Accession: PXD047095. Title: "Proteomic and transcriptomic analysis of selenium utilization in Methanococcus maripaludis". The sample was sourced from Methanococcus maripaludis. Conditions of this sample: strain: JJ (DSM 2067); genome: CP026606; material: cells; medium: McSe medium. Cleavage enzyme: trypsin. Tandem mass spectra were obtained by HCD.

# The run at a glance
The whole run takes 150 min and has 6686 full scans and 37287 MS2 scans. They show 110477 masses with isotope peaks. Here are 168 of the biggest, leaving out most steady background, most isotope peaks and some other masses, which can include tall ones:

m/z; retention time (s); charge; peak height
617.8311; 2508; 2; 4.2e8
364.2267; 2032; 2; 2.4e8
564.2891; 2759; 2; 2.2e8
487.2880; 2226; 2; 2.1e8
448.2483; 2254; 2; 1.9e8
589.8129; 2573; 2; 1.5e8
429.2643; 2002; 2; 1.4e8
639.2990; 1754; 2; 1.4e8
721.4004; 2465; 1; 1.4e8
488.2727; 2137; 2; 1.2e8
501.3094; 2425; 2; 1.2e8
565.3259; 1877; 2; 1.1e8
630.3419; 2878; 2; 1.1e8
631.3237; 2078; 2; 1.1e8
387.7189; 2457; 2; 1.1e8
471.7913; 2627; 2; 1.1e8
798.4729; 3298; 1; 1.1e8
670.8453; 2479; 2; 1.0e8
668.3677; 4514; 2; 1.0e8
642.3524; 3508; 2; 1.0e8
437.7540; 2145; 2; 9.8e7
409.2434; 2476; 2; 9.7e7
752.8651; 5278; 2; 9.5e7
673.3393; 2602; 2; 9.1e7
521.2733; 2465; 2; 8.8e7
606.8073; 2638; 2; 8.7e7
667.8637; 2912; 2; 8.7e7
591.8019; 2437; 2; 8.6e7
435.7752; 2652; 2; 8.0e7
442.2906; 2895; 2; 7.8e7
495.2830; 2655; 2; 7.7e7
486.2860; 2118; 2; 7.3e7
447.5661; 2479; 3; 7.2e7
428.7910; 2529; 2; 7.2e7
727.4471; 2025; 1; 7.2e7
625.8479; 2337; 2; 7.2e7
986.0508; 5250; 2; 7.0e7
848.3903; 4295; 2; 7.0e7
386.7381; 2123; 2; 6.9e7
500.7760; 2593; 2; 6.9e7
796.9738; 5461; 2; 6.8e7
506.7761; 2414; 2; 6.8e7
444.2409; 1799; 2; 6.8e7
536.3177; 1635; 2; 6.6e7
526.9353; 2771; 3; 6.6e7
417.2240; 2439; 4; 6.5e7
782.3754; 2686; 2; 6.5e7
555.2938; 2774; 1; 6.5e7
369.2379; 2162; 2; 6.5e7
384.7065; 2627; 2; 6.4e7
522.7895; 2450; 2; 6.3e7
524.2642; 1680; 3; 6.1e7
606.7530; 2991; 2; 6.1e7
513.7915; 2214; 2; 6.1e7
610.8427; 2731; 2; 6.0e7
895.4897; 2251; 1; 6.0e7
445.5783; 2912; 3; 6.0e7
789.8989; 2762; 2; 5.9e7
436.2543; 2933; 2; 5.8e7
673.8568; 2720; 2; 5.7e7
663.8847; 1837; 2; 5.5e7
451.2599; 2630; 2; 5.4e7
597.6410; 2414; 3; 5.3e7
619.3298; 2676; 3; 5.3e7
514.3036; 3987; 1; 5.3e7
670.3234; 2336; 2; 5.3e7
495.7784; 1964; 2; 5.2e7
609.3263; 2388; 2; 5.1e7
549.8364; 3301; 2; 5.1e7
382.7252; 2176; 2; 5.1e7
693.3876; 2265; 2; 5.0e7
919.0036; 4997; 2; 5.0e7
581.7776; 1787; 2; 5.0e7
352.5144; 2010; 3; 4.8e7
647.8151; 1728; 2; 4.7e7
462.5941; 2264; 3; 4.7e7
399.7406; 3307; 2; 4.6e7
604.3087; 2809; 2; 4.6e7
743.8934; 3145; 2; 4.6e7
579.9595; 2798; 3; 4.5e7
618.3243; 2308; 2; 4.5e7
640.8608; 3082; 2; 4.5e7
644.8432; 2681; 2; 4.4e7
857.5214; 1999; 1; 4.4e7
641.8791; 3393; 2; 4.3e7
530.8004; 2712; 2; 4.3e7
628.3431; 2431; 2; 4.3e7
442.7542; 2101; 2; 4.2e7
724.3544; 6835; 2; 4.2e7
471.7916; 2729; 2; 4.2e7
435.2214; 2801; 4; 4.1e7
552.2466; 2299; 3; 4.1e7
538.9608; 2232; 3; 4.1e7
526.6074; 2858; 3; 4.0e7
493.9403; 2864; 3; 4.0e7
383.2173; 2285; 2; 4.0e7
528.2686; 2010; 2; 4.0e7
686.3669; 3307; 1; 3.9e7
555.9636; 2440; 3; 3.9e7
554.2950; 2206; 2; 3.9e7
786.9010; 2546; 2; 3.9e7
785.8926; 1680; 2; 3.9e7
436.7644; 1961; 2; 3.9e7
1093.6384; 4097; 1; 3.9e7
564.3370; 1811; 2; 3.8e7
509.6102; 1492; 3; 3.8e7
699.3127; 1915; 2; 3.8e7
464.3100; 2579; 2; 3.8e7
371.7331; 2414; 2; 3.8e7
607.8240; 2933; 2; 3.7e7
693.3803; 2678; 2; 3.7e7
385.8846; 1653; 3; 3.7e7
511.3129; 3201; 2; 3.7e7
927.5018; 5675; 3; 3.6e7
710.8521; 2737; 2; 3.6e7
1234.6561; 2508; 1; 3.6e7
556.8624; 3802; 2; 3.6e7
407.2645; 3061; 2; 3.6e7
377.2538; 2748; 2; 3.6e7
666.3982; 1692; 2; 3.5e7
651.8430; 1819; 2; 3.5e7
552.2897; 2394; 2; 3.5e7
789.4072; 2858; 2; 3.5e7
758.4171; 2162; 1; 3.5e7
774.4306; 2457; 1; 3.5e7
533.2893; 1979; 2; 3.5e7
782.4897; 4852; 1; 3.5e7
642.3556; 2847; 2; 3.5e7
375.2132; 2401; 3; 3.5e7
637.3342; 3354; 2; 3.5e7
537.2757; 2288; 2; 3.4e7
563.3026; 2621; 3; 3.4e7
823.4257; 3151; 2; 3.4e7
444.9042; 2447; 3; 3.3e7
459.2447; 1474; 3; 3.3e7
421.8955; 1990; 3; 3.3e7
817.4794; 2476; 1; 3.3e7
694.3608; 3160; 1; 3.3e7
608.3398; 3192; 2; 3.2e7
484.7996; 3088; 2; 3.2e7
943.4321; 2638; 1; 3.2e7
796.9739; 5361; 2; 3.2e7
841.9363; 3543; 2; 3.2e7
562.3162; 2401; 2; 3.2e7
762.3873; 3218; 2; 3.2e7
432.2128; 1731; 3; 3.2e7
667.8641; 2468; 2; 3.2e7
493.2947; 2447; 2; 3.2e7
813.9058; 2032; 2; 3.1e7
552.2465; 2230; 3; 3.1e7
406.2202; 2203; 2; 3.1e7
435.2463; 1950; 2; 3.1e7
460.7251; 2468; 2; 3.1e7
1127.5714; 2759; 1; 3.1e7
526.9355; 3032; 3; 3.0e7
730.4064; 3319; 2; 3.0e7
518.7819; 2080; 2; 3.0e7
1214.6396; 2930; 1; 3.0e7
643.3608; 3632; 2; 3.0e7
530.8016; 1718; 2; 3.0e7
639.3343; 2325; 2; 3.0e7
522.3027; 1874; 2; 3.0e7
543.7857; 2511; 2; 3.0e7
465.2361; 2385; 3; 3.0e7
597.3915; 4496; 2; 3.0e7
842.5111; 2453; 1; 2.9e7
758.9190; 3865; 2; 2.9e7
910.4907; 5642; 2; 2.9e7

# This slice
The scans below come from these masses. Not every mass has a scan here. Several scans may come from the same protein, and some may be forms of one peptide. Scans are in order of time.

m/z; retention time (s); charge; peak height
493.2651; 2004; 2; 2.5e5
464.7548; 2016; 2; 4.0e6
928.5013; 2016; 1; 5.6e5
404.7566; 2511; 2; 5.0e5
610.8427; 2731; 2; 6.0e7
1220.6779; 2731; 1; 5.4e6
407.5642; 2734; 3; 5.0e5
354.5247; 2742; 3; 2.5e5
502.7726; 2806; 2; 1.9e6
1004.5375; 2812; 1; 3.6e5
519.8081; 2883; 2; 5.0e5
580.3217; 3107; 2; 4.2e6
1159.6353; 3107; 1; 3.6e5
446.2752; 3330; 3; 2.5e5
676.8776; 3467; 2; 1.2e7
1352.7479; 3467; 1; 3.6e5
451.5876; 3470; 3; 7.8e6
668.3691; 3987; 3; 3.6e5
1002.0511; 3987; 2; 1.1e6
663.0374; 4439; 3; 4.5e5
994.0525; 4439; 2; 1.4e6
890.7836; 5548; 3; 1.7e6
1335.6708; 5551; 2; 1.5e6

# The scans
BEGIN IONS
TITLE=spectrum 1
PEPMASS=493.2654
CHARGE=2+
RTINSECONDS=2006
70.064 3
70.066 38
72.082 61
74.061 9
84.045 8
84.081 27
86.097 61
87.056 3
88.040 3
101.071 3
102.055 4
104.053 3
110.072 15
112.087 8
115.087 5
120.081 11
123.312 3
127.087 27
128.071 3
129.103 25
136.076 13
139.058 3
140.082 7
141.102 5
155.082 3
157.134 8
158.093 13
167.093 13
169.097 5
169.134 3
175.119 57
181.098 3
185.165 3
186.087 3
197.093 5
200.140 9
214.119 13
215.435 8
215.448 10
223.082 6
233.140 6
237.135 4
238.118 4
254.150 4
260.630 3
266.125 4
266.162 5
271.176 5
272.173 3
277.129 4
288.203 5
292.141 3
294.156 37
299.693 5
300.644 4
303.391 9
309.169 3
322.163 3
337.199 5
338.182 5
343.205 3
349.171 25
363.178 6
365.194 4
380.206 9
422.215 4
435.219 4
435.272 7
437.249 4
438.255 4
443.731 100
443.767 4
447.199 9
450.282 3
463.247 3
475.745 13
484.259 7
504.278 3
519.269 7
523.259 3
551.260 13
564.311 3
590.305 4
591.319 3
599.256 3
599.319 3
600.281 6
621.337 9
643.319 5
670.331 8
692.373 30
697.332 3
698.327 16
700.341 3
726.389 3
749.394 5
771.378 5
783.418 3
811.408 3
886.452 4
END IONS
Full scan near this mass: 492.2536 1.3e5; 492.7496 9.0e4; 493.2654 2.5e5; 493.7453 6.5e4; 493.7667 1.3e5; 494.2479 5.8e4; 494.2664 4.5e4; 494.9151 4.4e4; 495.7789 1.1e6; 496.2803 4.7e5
Hits:
- VH[+57.0215]AGEFLR (likely, 75%)
Protein: Rubrerythrin (HNP86_000118, A0A7J9NRX5), if the peptide is right
Ion assignments: imm V at 72.082 | imm E-18 at 84.045 | imm L/I at 86.097 | imm E at 102.055 | imm H at 110.072 | imm R-17 at 112.087 | imm F at 120.081 | y1-17 at 158.093 | y1 at 175.119 | H[+57.0215]A internal at 266.125 | a2 at 266.162 | y2-17 at 271.176 | y2 at 288.203 | b2 at 294.156 | a3 at 337.199 | b3 at 365.194 | b4 at 422.215 | y7-17^2+ at 435.219 | y3 at 435.272 | y7^2+ at 443.731 | prec-18^2+ at 484.259 | a5 at 523.259 | b5 at 551.260 | y4 at 564.311 | y5 at 621.337 | a6 at 670.331 | y6 at 692.373 | b6 at 698.327 | a7 at 783.418 | b7 at 811.408 | y7 at 886.452

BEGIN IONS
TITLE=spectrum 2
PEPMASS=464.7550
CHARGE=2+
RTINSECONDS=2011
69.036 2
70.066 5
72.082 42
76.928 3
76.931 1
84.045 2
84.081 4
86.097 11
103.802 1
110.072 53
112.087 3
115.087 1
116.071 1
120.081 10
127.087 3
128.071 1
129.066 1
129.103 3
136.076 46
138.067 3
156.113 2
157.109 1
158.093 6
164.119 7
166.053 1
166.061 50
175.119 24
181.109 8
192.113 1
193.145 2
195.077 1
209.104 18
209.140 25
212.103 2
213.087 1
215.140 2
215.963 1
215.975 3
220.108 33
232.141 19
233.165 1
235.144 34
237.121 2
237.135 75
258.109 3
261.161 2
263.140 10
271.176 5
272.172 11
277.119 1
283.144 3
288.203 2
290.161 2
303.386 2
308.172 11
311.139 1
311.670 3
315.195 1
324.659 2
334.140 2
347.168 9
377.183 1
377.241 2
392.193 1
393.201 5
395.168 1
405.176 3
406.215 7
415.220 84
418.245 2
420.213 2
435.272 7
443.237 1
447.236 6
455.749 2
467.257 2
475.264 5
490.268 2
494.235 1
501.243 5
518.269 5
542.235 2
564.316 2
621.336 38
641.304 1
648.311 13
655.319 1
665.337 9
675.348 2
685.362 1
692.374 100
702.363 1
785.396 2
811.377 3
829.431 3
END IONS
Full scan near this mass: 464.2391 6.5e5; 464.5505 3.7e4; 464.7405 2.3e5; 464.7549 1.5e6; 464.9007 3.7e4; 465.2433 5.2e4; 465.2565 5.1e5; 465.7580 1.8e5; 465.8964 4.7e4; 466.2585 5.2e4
Hits:
- VHAGEFLR (confident, 99%)
Protein: Rubrerythrin (HNP86_000118, A0A7J9NRX5)
Ion assignments: imm V at 72.082 | imm E-18 at 84.045 | imm L/I at 86.097 | imm H at 110.072 | imm R-17 at 112.087 | imm F at 120.081 | AG internal at 129.066 | y1-18 at 157.109 | y1-17 at 158.093 | y1 at 175.119 | HA-28 internal at 181.109 | HA internal at 209.104 | a2 at 209.140 | FL-28 internal at 233.165 | b2 at 237.135 | AGE internal at 258.109 | FL internal at 261.161 | y2-17 at 271.176 | EF internal at 277.119 | y2 at 288.203 | b3-18 at 290.161 | b3 at 308.172 | GEF internal at 334.140 | HAGE internal at 395.168 | AGEF internal at 405.176 | y7-18^2+ at 406.215 | y7^2+ at 415.220 | y3-17 at 418.245 | y3 at 435.272 | prec-18^2+ at 455.749 | b5 at 494.235 | y4 at 564.316 | y5 at 621.336 | b6 at 641.304 | y6-17 at 675.348 | y6 at 692.374 | y7 at 829.431

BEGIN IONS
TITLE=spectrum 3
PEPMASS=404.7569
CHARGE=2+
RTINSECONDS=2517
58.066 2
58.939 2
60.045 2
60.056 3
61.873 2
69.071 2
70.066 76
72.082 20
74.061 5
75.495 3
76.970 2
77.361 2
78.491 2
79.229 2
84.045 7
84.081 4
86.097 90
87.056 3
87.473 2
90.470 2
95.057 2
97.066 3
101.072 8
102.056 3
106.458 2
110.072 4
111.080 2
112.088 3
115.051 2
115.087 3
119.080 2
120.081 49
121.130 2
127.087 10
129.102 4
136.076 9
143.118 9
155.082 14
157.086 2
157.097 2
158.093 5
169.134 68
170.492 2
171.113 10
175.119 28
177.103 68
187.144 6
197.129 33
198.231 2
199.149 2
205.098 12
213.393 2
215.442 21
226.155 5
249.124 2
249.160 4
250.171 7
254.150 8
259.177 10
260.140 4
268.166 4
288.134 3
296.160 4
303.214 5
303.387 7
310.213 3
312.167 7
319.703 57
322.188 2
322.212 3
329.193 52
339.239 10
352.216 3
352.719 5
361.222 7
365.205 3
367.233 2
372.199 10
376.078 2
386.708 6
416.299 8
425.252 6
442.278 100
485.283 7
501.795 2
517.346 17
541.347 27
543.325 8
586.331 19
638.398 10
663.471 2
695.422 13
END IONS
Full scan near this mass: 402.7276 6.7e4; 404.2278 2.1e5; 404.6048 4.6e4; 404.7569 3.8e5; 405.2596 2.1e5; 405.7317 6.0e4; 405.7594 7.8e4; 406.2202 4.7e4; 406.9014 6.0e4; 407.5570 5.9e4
Hits:
- LGPVLGPR (confident, 99%)
Protein: Large ribosomal subunit protein uL1 (rpl1, Q6M0L0)
Ion assignments: imm P at 70.066 | imm V at 72.082 | imm L/I at 86.097 | imm R-17 at 112.088 | GP-28 internal at 127.087 | a2 at 143.118 | GP internal at 155.082 | y1-17 at 158.093 | PV-28 internal at 169.134 | b2 at 171.113 | y1 at 175.119 | PV internal at 197.129 | GPV internal at 254.150 | b3 at 268.166 | PVL internal at 310.213 | y3-17 at 312.167 | y6^2+ at 319.703 | y3 at 329.193 | a4 at 339.239 | b4 at 367.233 | y4-17 at 425.252 | y4 at 442.278 | y5 at 541.347 | y6 at 638.398 | y7 at 695.422

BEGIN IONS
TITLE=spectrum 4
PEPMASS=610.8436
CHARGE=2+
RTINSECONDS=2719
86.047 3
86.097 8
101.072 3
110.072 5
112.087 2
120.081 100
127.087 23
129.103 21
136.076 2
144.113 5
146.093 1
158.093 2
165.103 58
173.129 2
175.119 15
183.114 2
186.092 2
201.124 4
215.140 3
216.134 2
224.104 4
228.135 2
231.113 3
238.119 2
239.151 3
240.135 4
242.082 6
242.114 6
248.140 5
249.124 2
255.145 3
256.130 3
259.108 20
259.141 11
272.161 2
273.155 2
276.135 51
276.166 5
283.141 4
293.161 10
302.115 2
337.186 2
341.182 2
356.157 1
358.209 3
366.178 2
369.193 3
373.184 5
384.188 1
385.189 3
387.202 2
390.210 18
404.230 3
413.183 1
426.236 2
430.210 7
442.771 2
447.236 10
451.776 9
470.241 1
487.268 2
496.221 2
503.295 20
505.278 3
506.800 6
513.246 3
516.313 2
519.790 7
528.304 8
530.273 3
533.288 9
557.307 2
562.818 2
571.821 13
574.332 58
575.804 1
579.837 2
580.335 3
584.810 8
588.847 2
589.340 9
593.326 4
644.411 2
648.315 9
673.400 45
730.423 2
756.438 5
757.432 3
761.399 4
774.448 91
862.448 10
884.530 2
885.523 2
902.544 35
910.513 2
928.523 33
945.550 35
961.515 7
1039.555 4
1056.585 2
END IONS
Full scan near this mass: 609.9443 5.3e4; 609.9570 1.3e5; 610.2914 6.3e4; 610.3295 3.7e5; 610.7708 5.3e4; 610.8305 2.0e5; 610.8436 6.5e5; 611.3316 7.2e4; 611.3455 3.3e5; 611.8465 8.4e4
Hits:
- FQK[+43.0058]TVAINTR (probable, 90%)
Protein: Large ribosomal subunit protein uL1 (rpl1, Q6M0L0)
Ion assignments: imm L/I at 86.097 | imm Q at 101.072 | imm R-17 at 112.087 | imm F at 120.081 | y1-17 at 158.093 | TV-28 internal at 173.129 | y1 at 175.119 | TV-18 internal at 183.114 | TV internal at 201.124 | IN internal at 228.135 | a2 at 248.140 | K[+43.0058]T-18 internal at 255.145 | b2-17 at 259.108 | y2-17 at 259.141 | TVA internal at 272.161 | K[+43.0058]T internal at 273.155 | b2 at 276.135 | y2 at 276.166 | y3-17 at 373.184 | y3 at 390.210 | b3-17 at 430.210 | b3 at 447.236 | y4 at 503.295 | y9-18^2+ at 528.304 | b4-18 at 530.273 | y5-17 at 557.307 | y5 at 574.332 | y6 at 673.400 | y7-18 at 756.438 | y7 at 774.448 | y8-17 at 928.523 | y8 at 945.550 | y9-17 at 1056.585

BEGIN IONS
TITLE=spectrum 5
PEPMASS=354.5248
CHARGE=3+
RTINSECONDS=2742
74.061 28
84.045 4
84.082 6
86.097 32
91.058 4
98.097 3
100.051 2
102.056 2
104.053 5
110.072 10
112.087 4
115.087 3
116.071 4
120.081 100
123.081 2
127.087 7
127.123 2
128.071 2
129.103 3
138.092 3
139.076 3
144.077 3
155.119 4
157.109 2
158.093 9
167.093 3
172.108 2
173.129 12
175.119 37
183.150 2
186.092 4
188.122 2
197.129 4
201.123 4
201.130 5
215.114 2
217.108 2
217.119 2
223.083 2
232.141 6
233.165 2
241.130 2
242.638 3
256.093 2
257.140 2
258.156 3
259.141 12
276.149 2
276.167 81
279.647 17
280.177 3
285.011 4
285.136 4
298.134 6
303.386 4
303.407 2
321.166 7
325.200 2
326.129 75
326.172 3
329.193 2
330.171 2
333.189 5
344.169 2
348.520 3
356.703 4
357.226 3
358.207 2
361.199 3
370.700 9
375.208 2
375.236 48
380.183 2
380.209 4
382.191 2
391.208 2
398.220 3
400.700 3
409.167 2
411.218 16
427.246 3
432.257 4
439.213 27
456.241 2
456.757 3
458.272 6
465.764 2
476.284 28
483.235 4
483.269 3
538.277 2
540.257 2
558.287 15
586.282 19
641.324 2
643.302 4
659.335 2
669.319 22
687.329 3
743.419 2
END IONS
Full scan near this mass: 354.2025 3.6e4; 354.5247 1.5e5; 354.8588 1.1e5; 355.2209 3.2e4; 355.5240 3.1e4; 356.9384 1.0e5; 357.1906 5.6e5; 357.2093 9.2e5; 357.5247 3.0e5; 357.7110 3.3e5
Hits:
- MH[+57.0215]IFTVTR (possible, 50%)
- [+57.0215]-MHIFTVTR (unlikely, 25%)
Protein: Cupin domain protein (MMJJ_15700, A0A2L1CC40), if the peptide is right
Ion assignments under the best match: imm T at 74.061 | imm L/I at 86.097 | imm M at 104.053 | imm H at 110.072 | imm R-17 at 112.087 | imm F at 120.081 | y1-18 at 157.109 | y1-17 at 158.093 | TV-28 internal at 173.129 | y1 at 175.119 | y3^2+ at 188.122 | TV internal at 201.123 | y2-18 at 258.156 | y2-17 at 259.141 | y2 at 276.167 | a2 at 298.134 | b2 at 326.129 | b5^2+ at 344.169 | prec-18^3+ at 348.520 | y3-18 at 357.226 | y3-17 at 358.207 | y3 at 375.236 | a3 at 411.218 | b3 at 439.213 | y7-18^2+ at 456.757 | y4-18 at 458.272 | y7^2+ at 465.764 | y4 at 476.284 | a4 at 558.287 | b4 at 586.282 | a5 at 659.335 | b5-18 at 669.319 | b5 at 687.329

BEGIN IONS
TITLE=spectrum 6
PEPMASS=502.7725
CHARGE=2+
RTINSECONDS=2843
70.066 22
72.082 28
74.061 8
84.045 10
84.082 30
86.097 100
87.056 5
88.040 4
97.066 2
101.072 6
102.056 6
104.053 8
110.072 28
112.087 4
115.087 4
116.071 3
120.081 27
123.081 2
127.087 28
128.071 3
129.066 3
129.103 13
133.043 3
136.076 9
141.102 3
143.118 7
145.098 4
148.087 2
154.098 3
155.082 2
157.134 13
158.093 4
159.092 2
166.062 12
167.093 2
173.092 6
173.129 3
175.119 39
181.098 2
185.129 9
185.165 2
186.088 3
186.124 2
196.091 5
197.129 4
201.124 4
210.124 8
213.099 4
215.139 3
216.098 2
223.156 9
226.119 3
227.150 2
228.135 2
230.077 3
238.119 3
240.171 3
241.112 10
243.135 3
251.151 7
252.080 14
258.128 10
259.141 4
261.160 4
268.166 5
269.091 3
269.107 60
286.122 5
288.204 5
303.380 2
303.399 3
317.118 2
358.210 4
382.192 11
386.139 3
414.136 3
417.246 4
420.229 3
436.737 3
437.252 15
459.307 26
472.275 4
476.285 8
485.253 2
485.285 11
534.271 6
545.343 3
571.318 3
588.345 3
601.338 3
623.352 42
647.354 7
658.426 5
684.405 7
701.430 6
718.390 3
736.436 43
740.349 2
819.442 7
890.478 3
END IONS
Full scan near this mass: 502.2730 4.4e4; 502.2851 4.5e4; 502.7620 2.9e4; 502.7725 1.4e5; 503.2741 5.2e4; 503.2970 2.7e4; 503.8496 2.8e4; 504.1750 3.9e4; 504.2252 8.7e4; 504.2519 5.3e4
Hits:
- MHIFTVTR (confident, 99%)
Protein: Cupin domain protein (MMJJ_15700, A0A2L1CC40)
Ion assignments: imm V at 72.082 | imm T at 74.061 | imm L/I at 86.097 | imm M at 104.053 | imm H at 110.072 | imm R-17 at 112.087 | imm F at 120.081 | y1-17 at 158.093 | TV-28 internal at 173.129 | y1 at 175.119 | TV internal at 201.124 | HI-28 internal at 223.156 | a2 at 241.112 | HI internal at 251.151 | y2-17 at 259.141 | IF internal at 261.160 | b2 at 269.107 | y3-17 at 358.210 | b3 at 382.192 | y7^2+ at 437.252 | y4 at 476.285 | y5 at 623.352 | y6 at 736.436

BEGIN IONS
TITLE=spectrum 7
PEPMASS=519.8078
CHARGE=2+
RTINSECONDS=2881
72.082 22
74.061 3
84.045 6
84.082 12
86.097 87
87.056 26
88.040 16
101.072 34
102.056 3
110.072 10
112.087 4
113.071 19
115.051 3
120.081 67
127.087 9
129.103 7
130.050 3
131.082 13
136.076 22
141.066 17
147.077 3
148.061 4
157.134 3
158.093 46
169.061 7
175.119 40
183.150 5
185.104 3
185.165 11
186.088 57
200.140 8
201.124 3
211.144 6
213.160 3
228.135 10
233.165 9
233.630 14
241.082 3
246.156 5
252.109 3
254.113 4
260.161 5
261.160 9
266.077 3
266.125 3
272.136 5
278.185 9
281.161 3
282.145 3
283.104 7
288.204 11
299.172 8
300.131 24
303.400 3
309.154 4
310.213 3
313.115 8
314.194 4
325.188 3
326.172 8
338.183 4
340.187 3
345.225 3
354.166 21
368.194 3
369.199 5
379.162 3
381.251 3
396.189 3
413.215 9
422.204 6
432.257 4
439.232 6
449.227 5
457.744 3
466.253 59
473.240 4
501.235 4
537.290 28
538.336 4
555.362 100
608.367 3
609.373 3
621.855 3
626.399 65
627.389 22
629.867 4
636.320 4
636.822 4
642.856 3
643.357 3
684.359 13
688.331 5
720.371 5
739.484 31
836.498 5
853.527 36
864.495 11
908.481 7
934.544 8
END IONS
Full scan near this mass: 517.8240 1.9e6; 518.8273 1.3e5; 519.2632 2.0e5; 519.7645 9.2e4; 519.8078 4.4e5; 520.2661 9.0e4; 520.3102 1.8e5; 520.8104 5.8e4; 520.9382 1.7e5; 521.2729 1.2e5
Hits:
- NANLAPLVAR (confident, 99%)
Protein: Large ribosomal subunit protein uL1 (rpl1, Q6M0L0)
Ion assignments: imm V at 72.082 | imm L/I at 86.097 | a1 at 87.056 | imm R-17 at 112.087 | a2 at 158.093 | b2-17 at 169.061 | y1 at 175.119 | PL-28 internal at 183.150 | LV-28 internal at 185.165 | b2 at 186.088 | NL-28 internal at 200.140 | PL internal at 211.144 | LV internal at 213.160 | NL internal at 228.135 | y2 at 246.156 | a3 at 272.136 | y5^2+ at 278.185 | b3-17 at 283.104 | ANL internal at 299.172 | b3 at 300.131 | PLV internal at 310.213 | y3 at 345.225 | APLV internal at 381.251 | b4-17 at 396.189 | b4 at 413.215 | y5-17 at 538.336 | y5 at 555.362 | y6-17 at 609.373 | y6 at 626.399 | y7 at 739.484 | y8-17 at 836.498 | y8 at 853.527 | b9 at 864.495

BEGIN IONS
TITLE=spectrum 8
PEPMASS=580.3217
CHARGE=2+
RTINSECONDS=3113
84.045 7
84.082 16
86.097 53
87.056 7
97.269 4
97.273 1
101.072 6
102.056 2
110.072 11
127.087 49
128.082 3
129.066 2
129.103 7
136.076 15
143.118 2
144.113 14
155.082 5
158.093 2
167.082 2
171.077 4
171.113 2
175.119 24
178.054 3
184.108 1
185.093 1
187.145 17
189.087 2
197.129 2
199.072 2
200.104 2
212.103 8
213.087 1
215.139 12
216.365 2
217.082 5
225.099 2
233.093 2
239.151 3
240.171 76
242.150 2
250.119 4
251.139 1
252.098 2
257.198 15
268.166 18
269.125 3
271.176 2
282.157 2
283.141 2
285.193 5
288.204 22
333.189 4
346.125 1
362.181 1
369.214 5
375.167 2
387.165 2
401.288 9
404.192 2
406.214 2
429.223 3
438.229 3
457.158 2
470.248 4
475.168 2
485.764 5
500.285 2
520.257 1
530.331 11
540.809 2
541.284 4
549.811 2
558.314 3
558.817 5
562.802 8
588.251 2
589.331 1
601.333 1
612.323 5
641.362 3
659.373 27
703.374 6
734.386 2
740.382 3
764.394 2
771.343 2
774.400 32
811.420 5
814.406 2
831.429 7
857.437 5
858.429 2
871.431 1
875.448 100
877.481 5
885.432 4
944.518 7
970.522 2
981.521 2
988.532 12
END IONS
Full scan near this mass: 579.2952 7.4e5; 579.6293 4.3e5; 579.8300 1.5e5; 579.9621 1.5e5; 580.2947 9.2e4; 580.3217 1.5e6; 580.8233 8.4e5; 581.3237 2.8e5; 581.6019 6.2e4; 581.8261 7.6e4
Hits:
- K[+43.0058]LTDEELIR (probable, 90%)
Protein: Rubrerythrin (HNP86_000118, A0A7J9NRX5)
Ion assignments: imm E-18 at 84.045 | imm L/I at 86.097 | imm E at 102.056 | a1 at 144.113 | y1-17 at 158.093 | y1 at 175.119 | LT-28 internal at 187.145 | TD-28 internal at 189.087 | LT-18 internal at 197.129 | TD-18 internal at 199.072 | LT internal at 215.139 | TD internal at 217.082 | b4^2+ at 251.139 | a2 at 257.198 | b2-17 at 268.166 | y2-17 at 271.176 | b2 at 285.193 | y2 at 288.204 | TDE internal at 346.125 | b3-17 at 369.214 | y3 at 401.288 | y7-18^2+ at 429.223 | y7^2+ at 438.229 | TDEE internal at 475.168 | y8-18^2+ at 485.764 | y4 at 530.331 | y5-18 at 641.362 | y5 at 659.373 | y6 at 774.400 | y7-18 at 857.437 | y7-17 at 858.429 | y7 at 875.448 | y8-18 at 970.522 | y8 at 988.532

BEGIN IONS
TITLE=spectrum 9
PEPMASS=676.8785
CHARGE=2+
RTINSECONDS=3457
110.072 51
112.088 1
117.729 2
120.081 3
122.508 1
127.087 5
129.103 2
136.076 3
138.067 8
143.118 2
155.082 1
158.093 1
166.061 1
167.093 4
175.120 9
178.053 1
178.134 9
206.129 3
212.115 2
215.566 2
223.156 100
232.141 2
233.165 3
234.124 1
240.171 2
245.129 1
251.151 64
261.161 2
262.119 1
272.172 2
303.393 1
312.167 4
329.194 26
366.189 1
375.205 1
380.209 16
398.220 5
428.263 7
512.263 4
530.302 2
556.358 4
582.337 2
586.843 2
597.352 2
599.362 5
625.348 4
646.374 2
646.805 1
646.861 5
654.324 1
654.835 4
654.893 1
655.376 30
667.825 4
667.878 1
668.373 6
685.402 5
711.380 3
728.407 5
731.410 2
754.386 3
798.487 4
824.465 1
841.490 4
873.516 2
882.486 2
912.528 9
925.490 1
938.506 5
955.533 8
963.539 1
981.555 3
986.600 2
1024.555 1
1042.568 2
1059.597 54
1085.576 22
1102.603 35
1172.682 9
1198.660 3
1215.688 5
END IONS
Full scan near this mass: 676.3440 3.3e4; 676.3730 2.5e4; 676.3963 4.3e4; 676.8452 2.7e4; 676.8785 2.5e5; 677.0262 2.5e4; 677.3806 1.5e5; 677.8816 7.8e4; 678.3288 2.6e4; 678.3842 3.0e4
Hits:
- HIFNLEK[+43.0058]VPGR (probable, 90%)
Protein: Coenzyme F420 hydrogenase subunit beta (HNP85_001518, A0A8T4H3Z4)
Ion assignments: imm H at 110.072 | imm R-17 at 112.088 | imm F at 120.081 | PG-28 internal at 127.087 | PG internal at 155.082 | y1-17 at 158.093 | y1 at 175.120 | a2 at 223.156 | y2 at 232.141 | IF-28 internal at 233.165 | FN-28 internal at 234.124 | b2 at 251.151 | IF internal at 261.161 | FN internal at 262.119 | y3-17 at 312.167 | y3 at 329.194 | IFN internal at 375.205 | b3-18 at 380.209 | b3 at 398.220 | y4 at 428.263 | b4 at 512.263 | y5-17 at 582.337 | a5 at 597.352 | y5 at 599.362 | b5 at 625.348 | y6-17 at 711.380 | y6 at 728.407 | b6 at 754.386 | y7-17 at 824.465 | y7 at 841.490 | b7 at 925.490 | y8-17 at 938.506 | y8 at 955.533 | b8 at 1024.555 | y9-17 at 1085.576 | y9 at 1102.603 | y10-17 at 1198.660 | y10 at 1215.688

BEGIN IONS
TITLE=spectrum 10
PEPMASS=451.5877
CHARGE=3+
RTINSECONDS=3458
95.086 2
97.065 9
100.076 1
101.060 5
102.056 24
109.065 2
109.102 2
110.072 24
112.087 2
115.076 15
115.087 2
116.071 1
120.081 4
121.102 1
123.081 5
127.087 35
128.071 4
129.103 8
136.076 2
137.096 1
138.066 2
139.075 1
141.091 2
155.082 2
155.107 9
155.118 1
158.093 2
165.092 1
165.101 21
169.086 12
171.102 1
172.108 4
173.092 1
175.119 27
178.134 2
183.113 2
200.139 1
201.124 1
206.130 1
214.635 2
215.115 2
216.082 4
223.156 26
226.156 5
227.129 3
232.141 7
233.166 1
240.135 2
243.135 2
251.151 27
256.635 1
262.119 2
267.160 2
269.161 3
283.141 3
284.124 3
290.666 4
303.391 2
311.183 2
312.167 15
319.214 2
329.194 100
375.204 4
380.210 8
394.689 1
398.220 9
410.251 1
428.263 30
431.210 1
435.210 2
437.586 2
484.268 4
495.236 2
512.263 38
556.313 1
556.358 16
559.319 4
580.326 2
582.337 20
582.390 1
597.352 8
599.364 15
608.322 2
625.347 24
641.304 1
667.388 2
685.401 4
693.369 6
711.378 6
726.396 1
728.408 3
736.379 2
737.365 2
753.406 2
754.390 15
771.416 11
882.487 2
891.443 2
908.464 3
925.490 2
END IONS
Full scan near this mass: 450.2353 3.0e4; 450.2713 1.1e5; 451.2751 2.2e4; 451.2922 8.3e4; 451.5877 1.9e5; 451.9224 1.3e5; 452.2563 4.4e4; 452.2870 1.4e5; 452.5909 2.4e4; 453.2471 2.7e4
The same neutral mass as scan 9, in a different charge state and at about the same time. Shared peaks include that scan's b6, b7, y1, y2, y3, y4, y5 and y6.
Hits:
- HIFNLEK[+43.0058]VPGR (probable, 90%)
Protein: Coenzyme F420 hydrogenase subunit beta (HNP85_001518, A0A8T4H3Z4)
Ion assignments: imm E at 102.056 | imm H at 110.072 | imm R-17 at 112.087 | imm F at 120.081 | PG-28 internal at 127.087 | PG internal at 155.082 | y1-17 at 158.093 | y3^2+ at 165.101 | y1 at 175.119 | y4^2+ at 214.635 | y2-17 at 215.115 | a2 at 223.156 | y2 at 232.141 | LE internal at 243.135 | b2 at 251.151 | b4^2+ at 256.635 | FN internal at 262.119 | y3-18 at 311.183 | y3-17 at 312.167 | y3 at 329.194 | IFN internal at 375.204 | b3-18 at 380.210 | b3 at 398.220 | y4-18 at 410.251 | y4 at 428.263 | a4 at 484.268 | b4-17 at 495.236 | b4 at 512.263 | y5-17 at 582.337 | a5 at 597.352 | y5 at 599.364 | b5-17 at 608.322 | b5 at 625.347 | y6-17 at 711.378 | a6 at 726.396 | y6 at 728.408 | b6-18 at 736.379 | b6-17 at 737.365 | b6 at 754.390 | b7-17 at 908.464 | b7 at 925.490

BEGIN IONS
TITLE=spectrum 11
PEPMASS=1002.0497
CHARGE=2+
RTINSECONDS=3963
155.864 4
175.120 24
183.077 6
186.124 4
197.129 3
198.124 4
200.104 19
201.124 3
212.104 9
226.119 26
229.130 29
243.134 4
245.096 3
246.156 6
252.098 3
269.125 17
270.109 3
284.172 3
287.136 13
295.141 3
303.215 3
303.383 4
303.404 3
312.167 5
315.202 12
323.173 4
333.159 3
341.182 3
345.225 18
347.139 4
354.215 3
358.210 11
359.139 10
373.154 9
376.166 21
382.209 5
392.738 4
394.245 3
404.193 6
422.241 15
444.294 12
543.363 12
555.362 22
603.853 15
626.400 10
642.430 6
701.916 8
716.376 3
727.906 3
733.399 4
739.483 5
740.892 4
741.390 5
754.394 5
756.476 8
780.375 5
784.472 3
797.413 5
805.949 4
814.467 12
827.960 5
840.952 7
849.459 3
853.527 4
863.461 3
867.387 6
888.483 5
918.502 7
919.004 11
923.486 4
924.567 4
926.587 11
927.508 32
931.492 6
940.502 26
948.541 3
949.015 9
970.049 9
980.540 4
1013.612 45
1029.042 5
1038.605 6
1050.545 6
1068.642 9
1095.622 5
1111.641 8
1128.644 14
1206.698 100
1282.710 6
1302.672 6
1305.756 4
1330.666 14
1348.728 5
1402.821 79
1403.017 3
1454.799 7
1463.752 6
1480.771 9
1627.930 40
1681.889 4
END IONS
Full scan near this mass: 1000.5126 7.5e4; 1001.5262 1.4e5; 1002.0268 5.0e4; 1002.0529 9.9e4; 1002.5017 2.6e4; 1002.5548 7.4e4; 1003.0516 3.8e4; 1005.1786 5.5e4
Compared with scan 7, the neutral mass is about 964.48 Da heavier. The peaks in common include that scan's y1, y2, y3, y5, y6, y7 and y8.
Hits:
- GK[+43.0058]M[+15.9949]PQPVPANANLAPLVAR (likely, 80%)
- [+43.0058]-GKM[+15.9949]PQPVPANANLAPLVAR (unlikely, 5%)
Protein: Large ribosomal subunit protein uL1 (rpl1, Q6M0L0)
Ion assignments under the best match: y1 at 175.120 | PV internal at 197.129 | PQ-28 internal at 198.124 | b2-17 at 212.104 | PQ internal at 226.119 | b2 at 229.130 | M[+15.9949]P internal at 245.096 | y2 at 246.156 | b3-64 at 312.167 | PQP internal at 323.173 | y3 at 345.225 | b3-17 at 359.139 | M[+15.9949]PQ internal at 373.154 | b3 at 376.166 | VPAN internal at 382.209 | PQPV internal at 422.241 | y5 at 555.362 | y12^2+ at 603.853 | y6 at 626.400 | y14^2+ at 701.916 | b7-64 at 733.399 | y7 at 739.483 | b7-17 at 780.375 | y16-17^2+ at 805.949 | y16^2+ at 814.467 | y8 at 853.527 | y9 at 924.567 | prec-64^2+ at 970.049 | y10 at 1038.605 | y12 at 1206.698 | y13 at 1305.756 | y14 at 1402.821 | y16 at 1627.930

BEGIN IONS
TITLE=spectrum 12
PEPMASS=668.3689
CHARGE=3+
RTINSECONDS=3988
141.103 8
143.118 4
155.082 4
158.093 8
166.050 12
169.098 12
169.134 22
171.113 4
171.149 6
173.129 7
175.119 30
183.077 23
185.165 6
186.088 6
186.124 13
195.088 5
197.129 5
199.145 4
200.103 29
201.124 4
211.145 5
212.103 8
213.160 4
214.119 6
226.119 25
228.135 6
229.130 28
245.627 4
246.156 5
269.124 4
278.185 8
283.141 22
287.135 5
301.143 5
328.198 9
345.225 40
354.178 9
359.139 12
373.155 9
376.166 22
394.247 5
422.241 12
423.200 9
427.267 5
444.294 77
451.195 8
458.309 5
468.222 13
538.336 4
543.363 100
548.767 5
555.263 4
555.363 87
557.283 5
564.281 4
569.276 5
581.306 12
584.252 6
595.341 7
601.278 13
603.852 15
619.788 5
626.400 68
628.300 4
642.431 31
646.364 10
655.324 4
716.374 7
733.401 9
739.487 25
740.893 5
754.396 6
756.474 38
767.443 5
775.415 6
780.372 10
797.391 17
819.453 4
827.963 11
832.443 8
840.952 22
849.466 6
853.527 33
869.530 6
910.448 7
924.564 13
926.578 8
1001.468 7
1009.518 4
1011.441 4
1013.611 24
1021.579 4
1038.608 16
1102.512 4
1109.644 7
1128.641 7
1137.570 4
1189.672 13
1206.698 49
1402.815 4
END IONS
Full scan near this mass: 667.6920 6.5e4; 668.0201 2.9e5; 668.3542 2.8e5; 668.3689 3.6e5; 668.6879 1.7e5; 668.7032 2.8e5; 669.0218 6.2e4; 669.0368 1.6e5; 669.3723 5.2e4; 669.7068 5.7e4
Compared with scan 7, this peptide measures about 964.48 Da heavier. Recurring here: that scan's y1, y2, y3, y5, y5^2+, y6, y7 and y8.
Hits:
- GK[+43.0058]M[+15.9949]PQPVPANANLAPLVAR (possible, 55%)
- [+43.0058]-GKM[+15.9949]PQPVPANANLAPLVAR (unlikely, 35%)
Protein: Large ribosomal subunit protein uL1 (rpl1, Q6M0L0)
Ion assignments under the best match: PA-28 internal at 141.103 | VA-28 internal at 143.118 | y1-17 at 158.093 | PA internal at 169.098 | PV-28 internal at 169.134 | VA internal at 171.113 | y1 at 175.119 | LV-28 internal at 185.165 | AN internal at 186.088 | PV internal at 197.129 | PL internal at 211.145 | b2-17 at 212.103 | LV internal at 213.160 | PQ internal at 226.119 | NL internal at 228.135 | b2 at 229.130 | y2 at 246.156 | y5^2+ at 278.185 | PAN internal at 283.141 | b5^2+ at 301.143 | y3-17 at 328.198 | y3 at 345.225 | PANA internal at 354.178 | b3-17 at 359.139 | M[+15.9949]PQ internal at 373.155 | b3 at 376.166 | PQPV internal at 422.241 | y8^2+ at 427.267 | y4 at 458.309 | PANAN internal at 468.222 | y5-17 at 538.336 | y5 at 555.363 | PANANL internal at 581.306 | b5-17 at 584.252 | y12-17^2+ at 595.341 | b5 at 601.278 | y12^2+ at 603.852 | y6 at 626.400 | b7-64 at 733.401 | y7 at 739.487 | b7-17 at 780.372 | y8 at 853.527 | y9 at 924.564 | y10-17 at 1021.579 | y10 at 1038.608 | y11 at 1109.644 | y12-17 at 1189.672 | y12 at 1206.698 | y14 at 1402.815

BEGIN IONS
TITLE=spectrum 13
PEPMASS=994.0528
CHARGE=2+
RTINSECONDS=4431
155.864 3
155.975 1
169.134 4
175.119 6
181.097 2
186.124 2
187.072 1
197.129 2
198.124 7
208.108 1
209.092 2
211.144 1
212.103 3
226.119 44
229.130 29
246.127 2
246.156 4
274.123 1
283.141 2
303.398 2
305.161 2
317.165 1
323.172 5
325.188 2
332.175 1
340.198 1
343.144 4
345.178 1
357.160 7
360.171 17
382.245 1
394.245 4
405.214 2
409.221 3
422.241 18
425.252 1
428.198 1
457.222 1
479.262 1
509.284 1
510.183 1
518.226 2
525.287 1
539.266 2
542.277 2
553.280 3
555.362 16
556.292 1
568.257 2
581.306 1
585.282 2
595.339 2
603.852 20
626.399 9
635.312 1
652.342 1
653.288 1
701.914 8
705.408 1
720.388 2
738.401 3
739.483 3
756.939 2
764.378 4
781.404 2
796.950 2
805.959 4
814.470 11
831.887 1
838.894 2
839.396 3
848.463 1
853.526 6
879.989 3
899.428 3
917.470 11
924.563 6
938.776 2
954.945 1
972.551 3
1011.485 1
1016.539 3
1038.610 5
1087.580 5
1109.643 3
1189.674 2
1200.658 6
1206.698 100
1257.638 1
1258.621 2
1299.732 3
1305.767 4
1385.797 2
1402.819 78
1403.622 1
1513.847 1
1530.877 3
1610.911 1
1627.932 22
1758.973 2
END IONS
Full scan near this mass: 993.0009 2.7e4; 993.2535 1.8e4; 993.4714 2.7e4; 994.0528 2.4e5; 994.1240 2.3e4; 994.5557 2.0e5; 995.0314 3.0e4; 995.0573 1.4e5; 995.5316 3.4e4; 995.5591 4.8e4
Compared with scan 7, the neutral mass is about 948.49 Da heavier. Shared peaks include that scan's y1, y2, y5, y6, y7 and y8.
Hits:
- GK[+43.0058]MPQPVPANANLAPLVAR (probable, 90%)
Protein: Large ribosomal subunit protein uL1 (rpl1, Q6M0L0)
Ion assignments: PV-28 internal at 169.134 | y1 at 175.119 | PV internal at 197.129 | PQ-28 internal at 198.124 | PL internal at 211.144 | b2-17 at 212.103 | PQ internal at 226.119 | b2 at 229.130 | y2 at 246.156 | PAN internal at 283.141 | PQP internal at 323.172 | QPV internal at 325.188 | a3 at 332.175 | b3-17 at 343.144 | MPQ internal at 357.160 | b3 at 360.171 | PQPV internal at 422.241 | b4 at 457.222 | PVPAN internal at 479.262 | y5 at 555.362 | b5-17 at 568.257 | PANANL internal at 581.306 | b5 at 585.282 | y12-17^2+ at 595.339 | y12^2+ at 603.852 | y6 at 626.399 | y14^2+ at 701.914 | y7 at 739.483 | b7-17 at 764.378 | b7 at 781.404 | y16-17^2+ at 805.959 | y16^2+ at 814.470 | y8 at 853.526 | y17^2+ at 879.989 | y9 at 924.563 | y10 at 1038.610 | y11 at 1109.643 | y12-17 at 1189.674 | y12 at 1206.698 | y13 at 1305.767 | y14-17 at 1385.797 | y14 at 1402.819 | y15-17 at 1513.847 | y15 at 1530.877 | y16-17 at 1610.911 | y16 at 1627.932 | y17 at 1758.973

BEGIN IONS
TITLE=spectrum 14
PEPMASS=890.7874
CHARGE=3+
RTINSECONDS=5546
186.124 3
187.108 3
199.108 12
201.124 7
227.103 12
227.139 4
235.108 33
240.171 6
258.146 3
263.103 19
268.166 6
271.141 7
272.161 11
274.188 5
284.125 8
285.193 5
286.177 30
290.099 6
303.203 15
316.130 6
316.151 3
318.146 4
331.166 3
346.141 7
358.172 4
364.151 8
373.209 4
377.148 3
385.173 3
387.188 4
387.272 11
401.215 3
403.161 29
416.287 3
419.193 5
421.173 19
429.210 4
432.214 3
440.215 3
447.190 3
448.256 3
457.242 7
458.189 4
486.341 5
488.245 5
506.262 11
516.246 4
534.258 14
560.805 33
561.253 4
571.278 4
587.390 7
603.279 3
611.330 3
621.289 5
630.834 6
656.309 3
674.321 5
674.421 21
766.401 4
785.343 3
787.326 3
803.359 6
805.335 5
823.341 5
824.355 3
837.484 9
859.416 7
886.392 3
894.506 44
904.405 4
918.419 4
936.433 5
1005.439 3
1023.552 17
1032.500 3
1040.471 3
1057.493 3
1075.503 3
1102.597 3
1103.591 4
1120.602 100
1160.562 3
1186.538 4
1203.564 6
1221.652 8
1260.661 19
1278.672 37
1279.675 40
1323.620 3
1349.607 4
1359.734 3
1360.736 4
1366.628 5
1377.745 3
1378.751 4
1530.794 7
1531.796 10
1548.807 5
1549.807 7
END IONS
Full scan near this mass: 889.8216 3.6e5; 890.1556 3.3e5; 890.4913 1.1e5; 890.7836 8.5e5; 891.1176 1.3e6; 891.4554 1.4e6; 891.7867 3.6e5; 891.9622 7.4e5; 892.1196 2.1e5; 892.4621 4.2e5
Hits:
- DFTGISSDISVGNVGTPEGYSTVLVR (confident, 99%)
Protein: Coenzyme F420 hydrogenase subunit beta (HNP85_001518, A0A8T4H3Z4)
Ion assignments: SV internal at 187.108 | TP internal at 199.108 | IS internal at 201.124 | PE internal at 227.103 | a2 at 235.108 | GIS internal at 258.146 | b2 at 263.103 | VGN internal at 271.141 | TGI internal at 272.161 | y2 at 274.188 | PEG internal at 284.125 | y5-18^2+ at 285.193 | SSD internal at 290.099 | SDI internal at 316.151 | b3-18 at 346.141 | SVGN internal at 358.172 | b3 at 364.151 | GTPE internal at 385.173 | y3 at 387.272 | b4-18 at 403.161 | b4 at 421.173 | PEGY internal at 447.190 | y4 at 486.341 | a5 at 506.262 | b5-18 at 516.246 | b5 at 534.258 | y10^2+ at 560.805 | y5 at 587.390 | b6-18 at 603.279 | y11^2+ at 611.330 | b6 at 621.289 | y12-18^2+ at 630.834 | y6 at 674.421 | b8-18 at 805.335 | y7 at 837.484 | y8 at 894.506 | b9-18 at 918.419 | b9 at 936.433 | y9 at 1023.552 | y10-18 at 1102.597 | y10-18 isotope at 1103.591 | y10 at 1120.602 | y11 at 1221.652 | y12-18 at 1260.661 | y12 at 1278.672 | y12 isotope at 1279.675 | y13-18 at 1359.734 | y13-18 isotope at 1360.736 | y13 at 1377.745 | y13 isotope at 1378.751 | y15-18 at 1530.794 | y15-18 isotope at 1531.796 | y15 at 1548.807 | y15 isotope at 1549.807

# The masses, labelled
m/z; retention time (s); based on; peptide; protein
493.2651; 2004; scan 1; VH[+57.0215]AGEFLR (uncertain); Rubrerythrin (A0A7J9NRX5), if the peptide is right
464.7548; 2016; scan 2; VHAGEFLR; Rubrerythrin (A0A7J9NRX5)
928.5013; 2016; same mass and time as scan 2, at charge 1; VHAGEFLR; Rubrerythrin (A0A7J9NRX5)
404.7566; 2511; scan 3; LGPVLGPR; rpl1
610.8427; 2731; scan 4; FQK[+43.0058]TVAINTR; rpl1
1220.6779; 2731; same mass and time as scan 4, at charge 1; FQK[+43.0058]TVAINTR; rpl1
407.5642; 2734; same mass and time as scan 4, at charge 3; FQK[+43.0058]TVAINTR; rpl1
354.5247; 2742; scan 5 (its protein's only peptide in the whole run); MH[+57.0215]IFTVTR (only a guess); Cupin domain protein (A0A2L1CC40), if the peptide is right (rests on one peptide)
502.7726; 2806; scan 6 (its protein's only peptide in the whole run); MHIFTVTR; Cupin domain protein (A0A2L1CC40) (rests on one peptide)
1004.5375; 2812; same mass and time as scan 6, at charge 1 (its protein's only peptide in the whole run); MHIFTVTR; Cupin domain protein (A0A2L1CC40) (rests on one peptide)
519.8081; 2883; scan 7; NANLAPLVAR; rpl1
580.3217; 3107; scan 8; K[+43.0058]LTDEELIR; Rubrerythrin (A0A7J9NRX5)
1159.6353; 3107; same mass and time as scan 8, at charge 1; K[+43.0058]LTDEELIR; Rubrerythrin (A0A7J9NRX5)
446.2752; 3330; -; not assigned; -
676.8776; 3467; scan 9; HIFNLEK[+43.0058]VPGR; Coenzyme F420 hydrogenase subunit beta (A0A8T4H3Z4)
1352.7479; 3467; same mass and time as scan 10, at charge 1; HIFNLEK[+43.0058]VPGR; Coenzyme F420 hydrogenase subunit beta (A0A8T4H3Z4)
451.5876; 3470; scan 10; HIFNLEK[+43.0058]VPGR; Coenzyme F420 hydrogenase subunit beta (A0A8T4H3Z4)
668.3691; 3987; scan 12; GK[+43.0058]M[+15.9949]PQPVPANANLAPLVAR (site uncertain); rpl1
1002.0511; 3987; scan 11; GK[+43.0058]M[+15.9949]PQPVPANANLAPLVAR (site uncertain); rpl1
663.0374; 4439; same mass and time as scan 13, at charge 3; GK[+43.0058]MPQPVPANANLAPLVAR; rpl1
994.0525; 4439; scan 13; GK[+43.0058]MPQPVPANANLAPLVAR; rpl1
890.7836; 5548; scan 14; DFTGISSDISVGNVGTPEGYSTVLVR; Coenzyme F420 hydrogenase subunit beta (A0A8T4H3Z4)
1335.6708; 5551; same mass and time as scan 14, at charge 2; DFTGISSDISVGNVGTPEGYSTVLVR; Coenzyme F420 hydrogenase subunit beta (A0A8T4H3Z4)

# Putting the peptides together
- Scans 2 and 8: 2 peptides of Rubrerythrin (HNP86_000118, A0A7J9NRX5). These scans cover residues 16-24 and 65-72 of its 102 residues. Scan 1 may belong here too.
- Scans 3, 4, 7, 11, 12 and 13: 4 peptides of Large ribosomal subunit protein uL1 (rpl1, Q6M0L0). These scans cover residues 119-155 of its 213 residues.
- Scans 9, 10 and 14: 2 peptides of Coenzyme F420 hydrogenase subunit beta (HNP85_001518, A0A8T4H3Z4). These scans cover residues 89-99 and 291-316 of its 359 residues.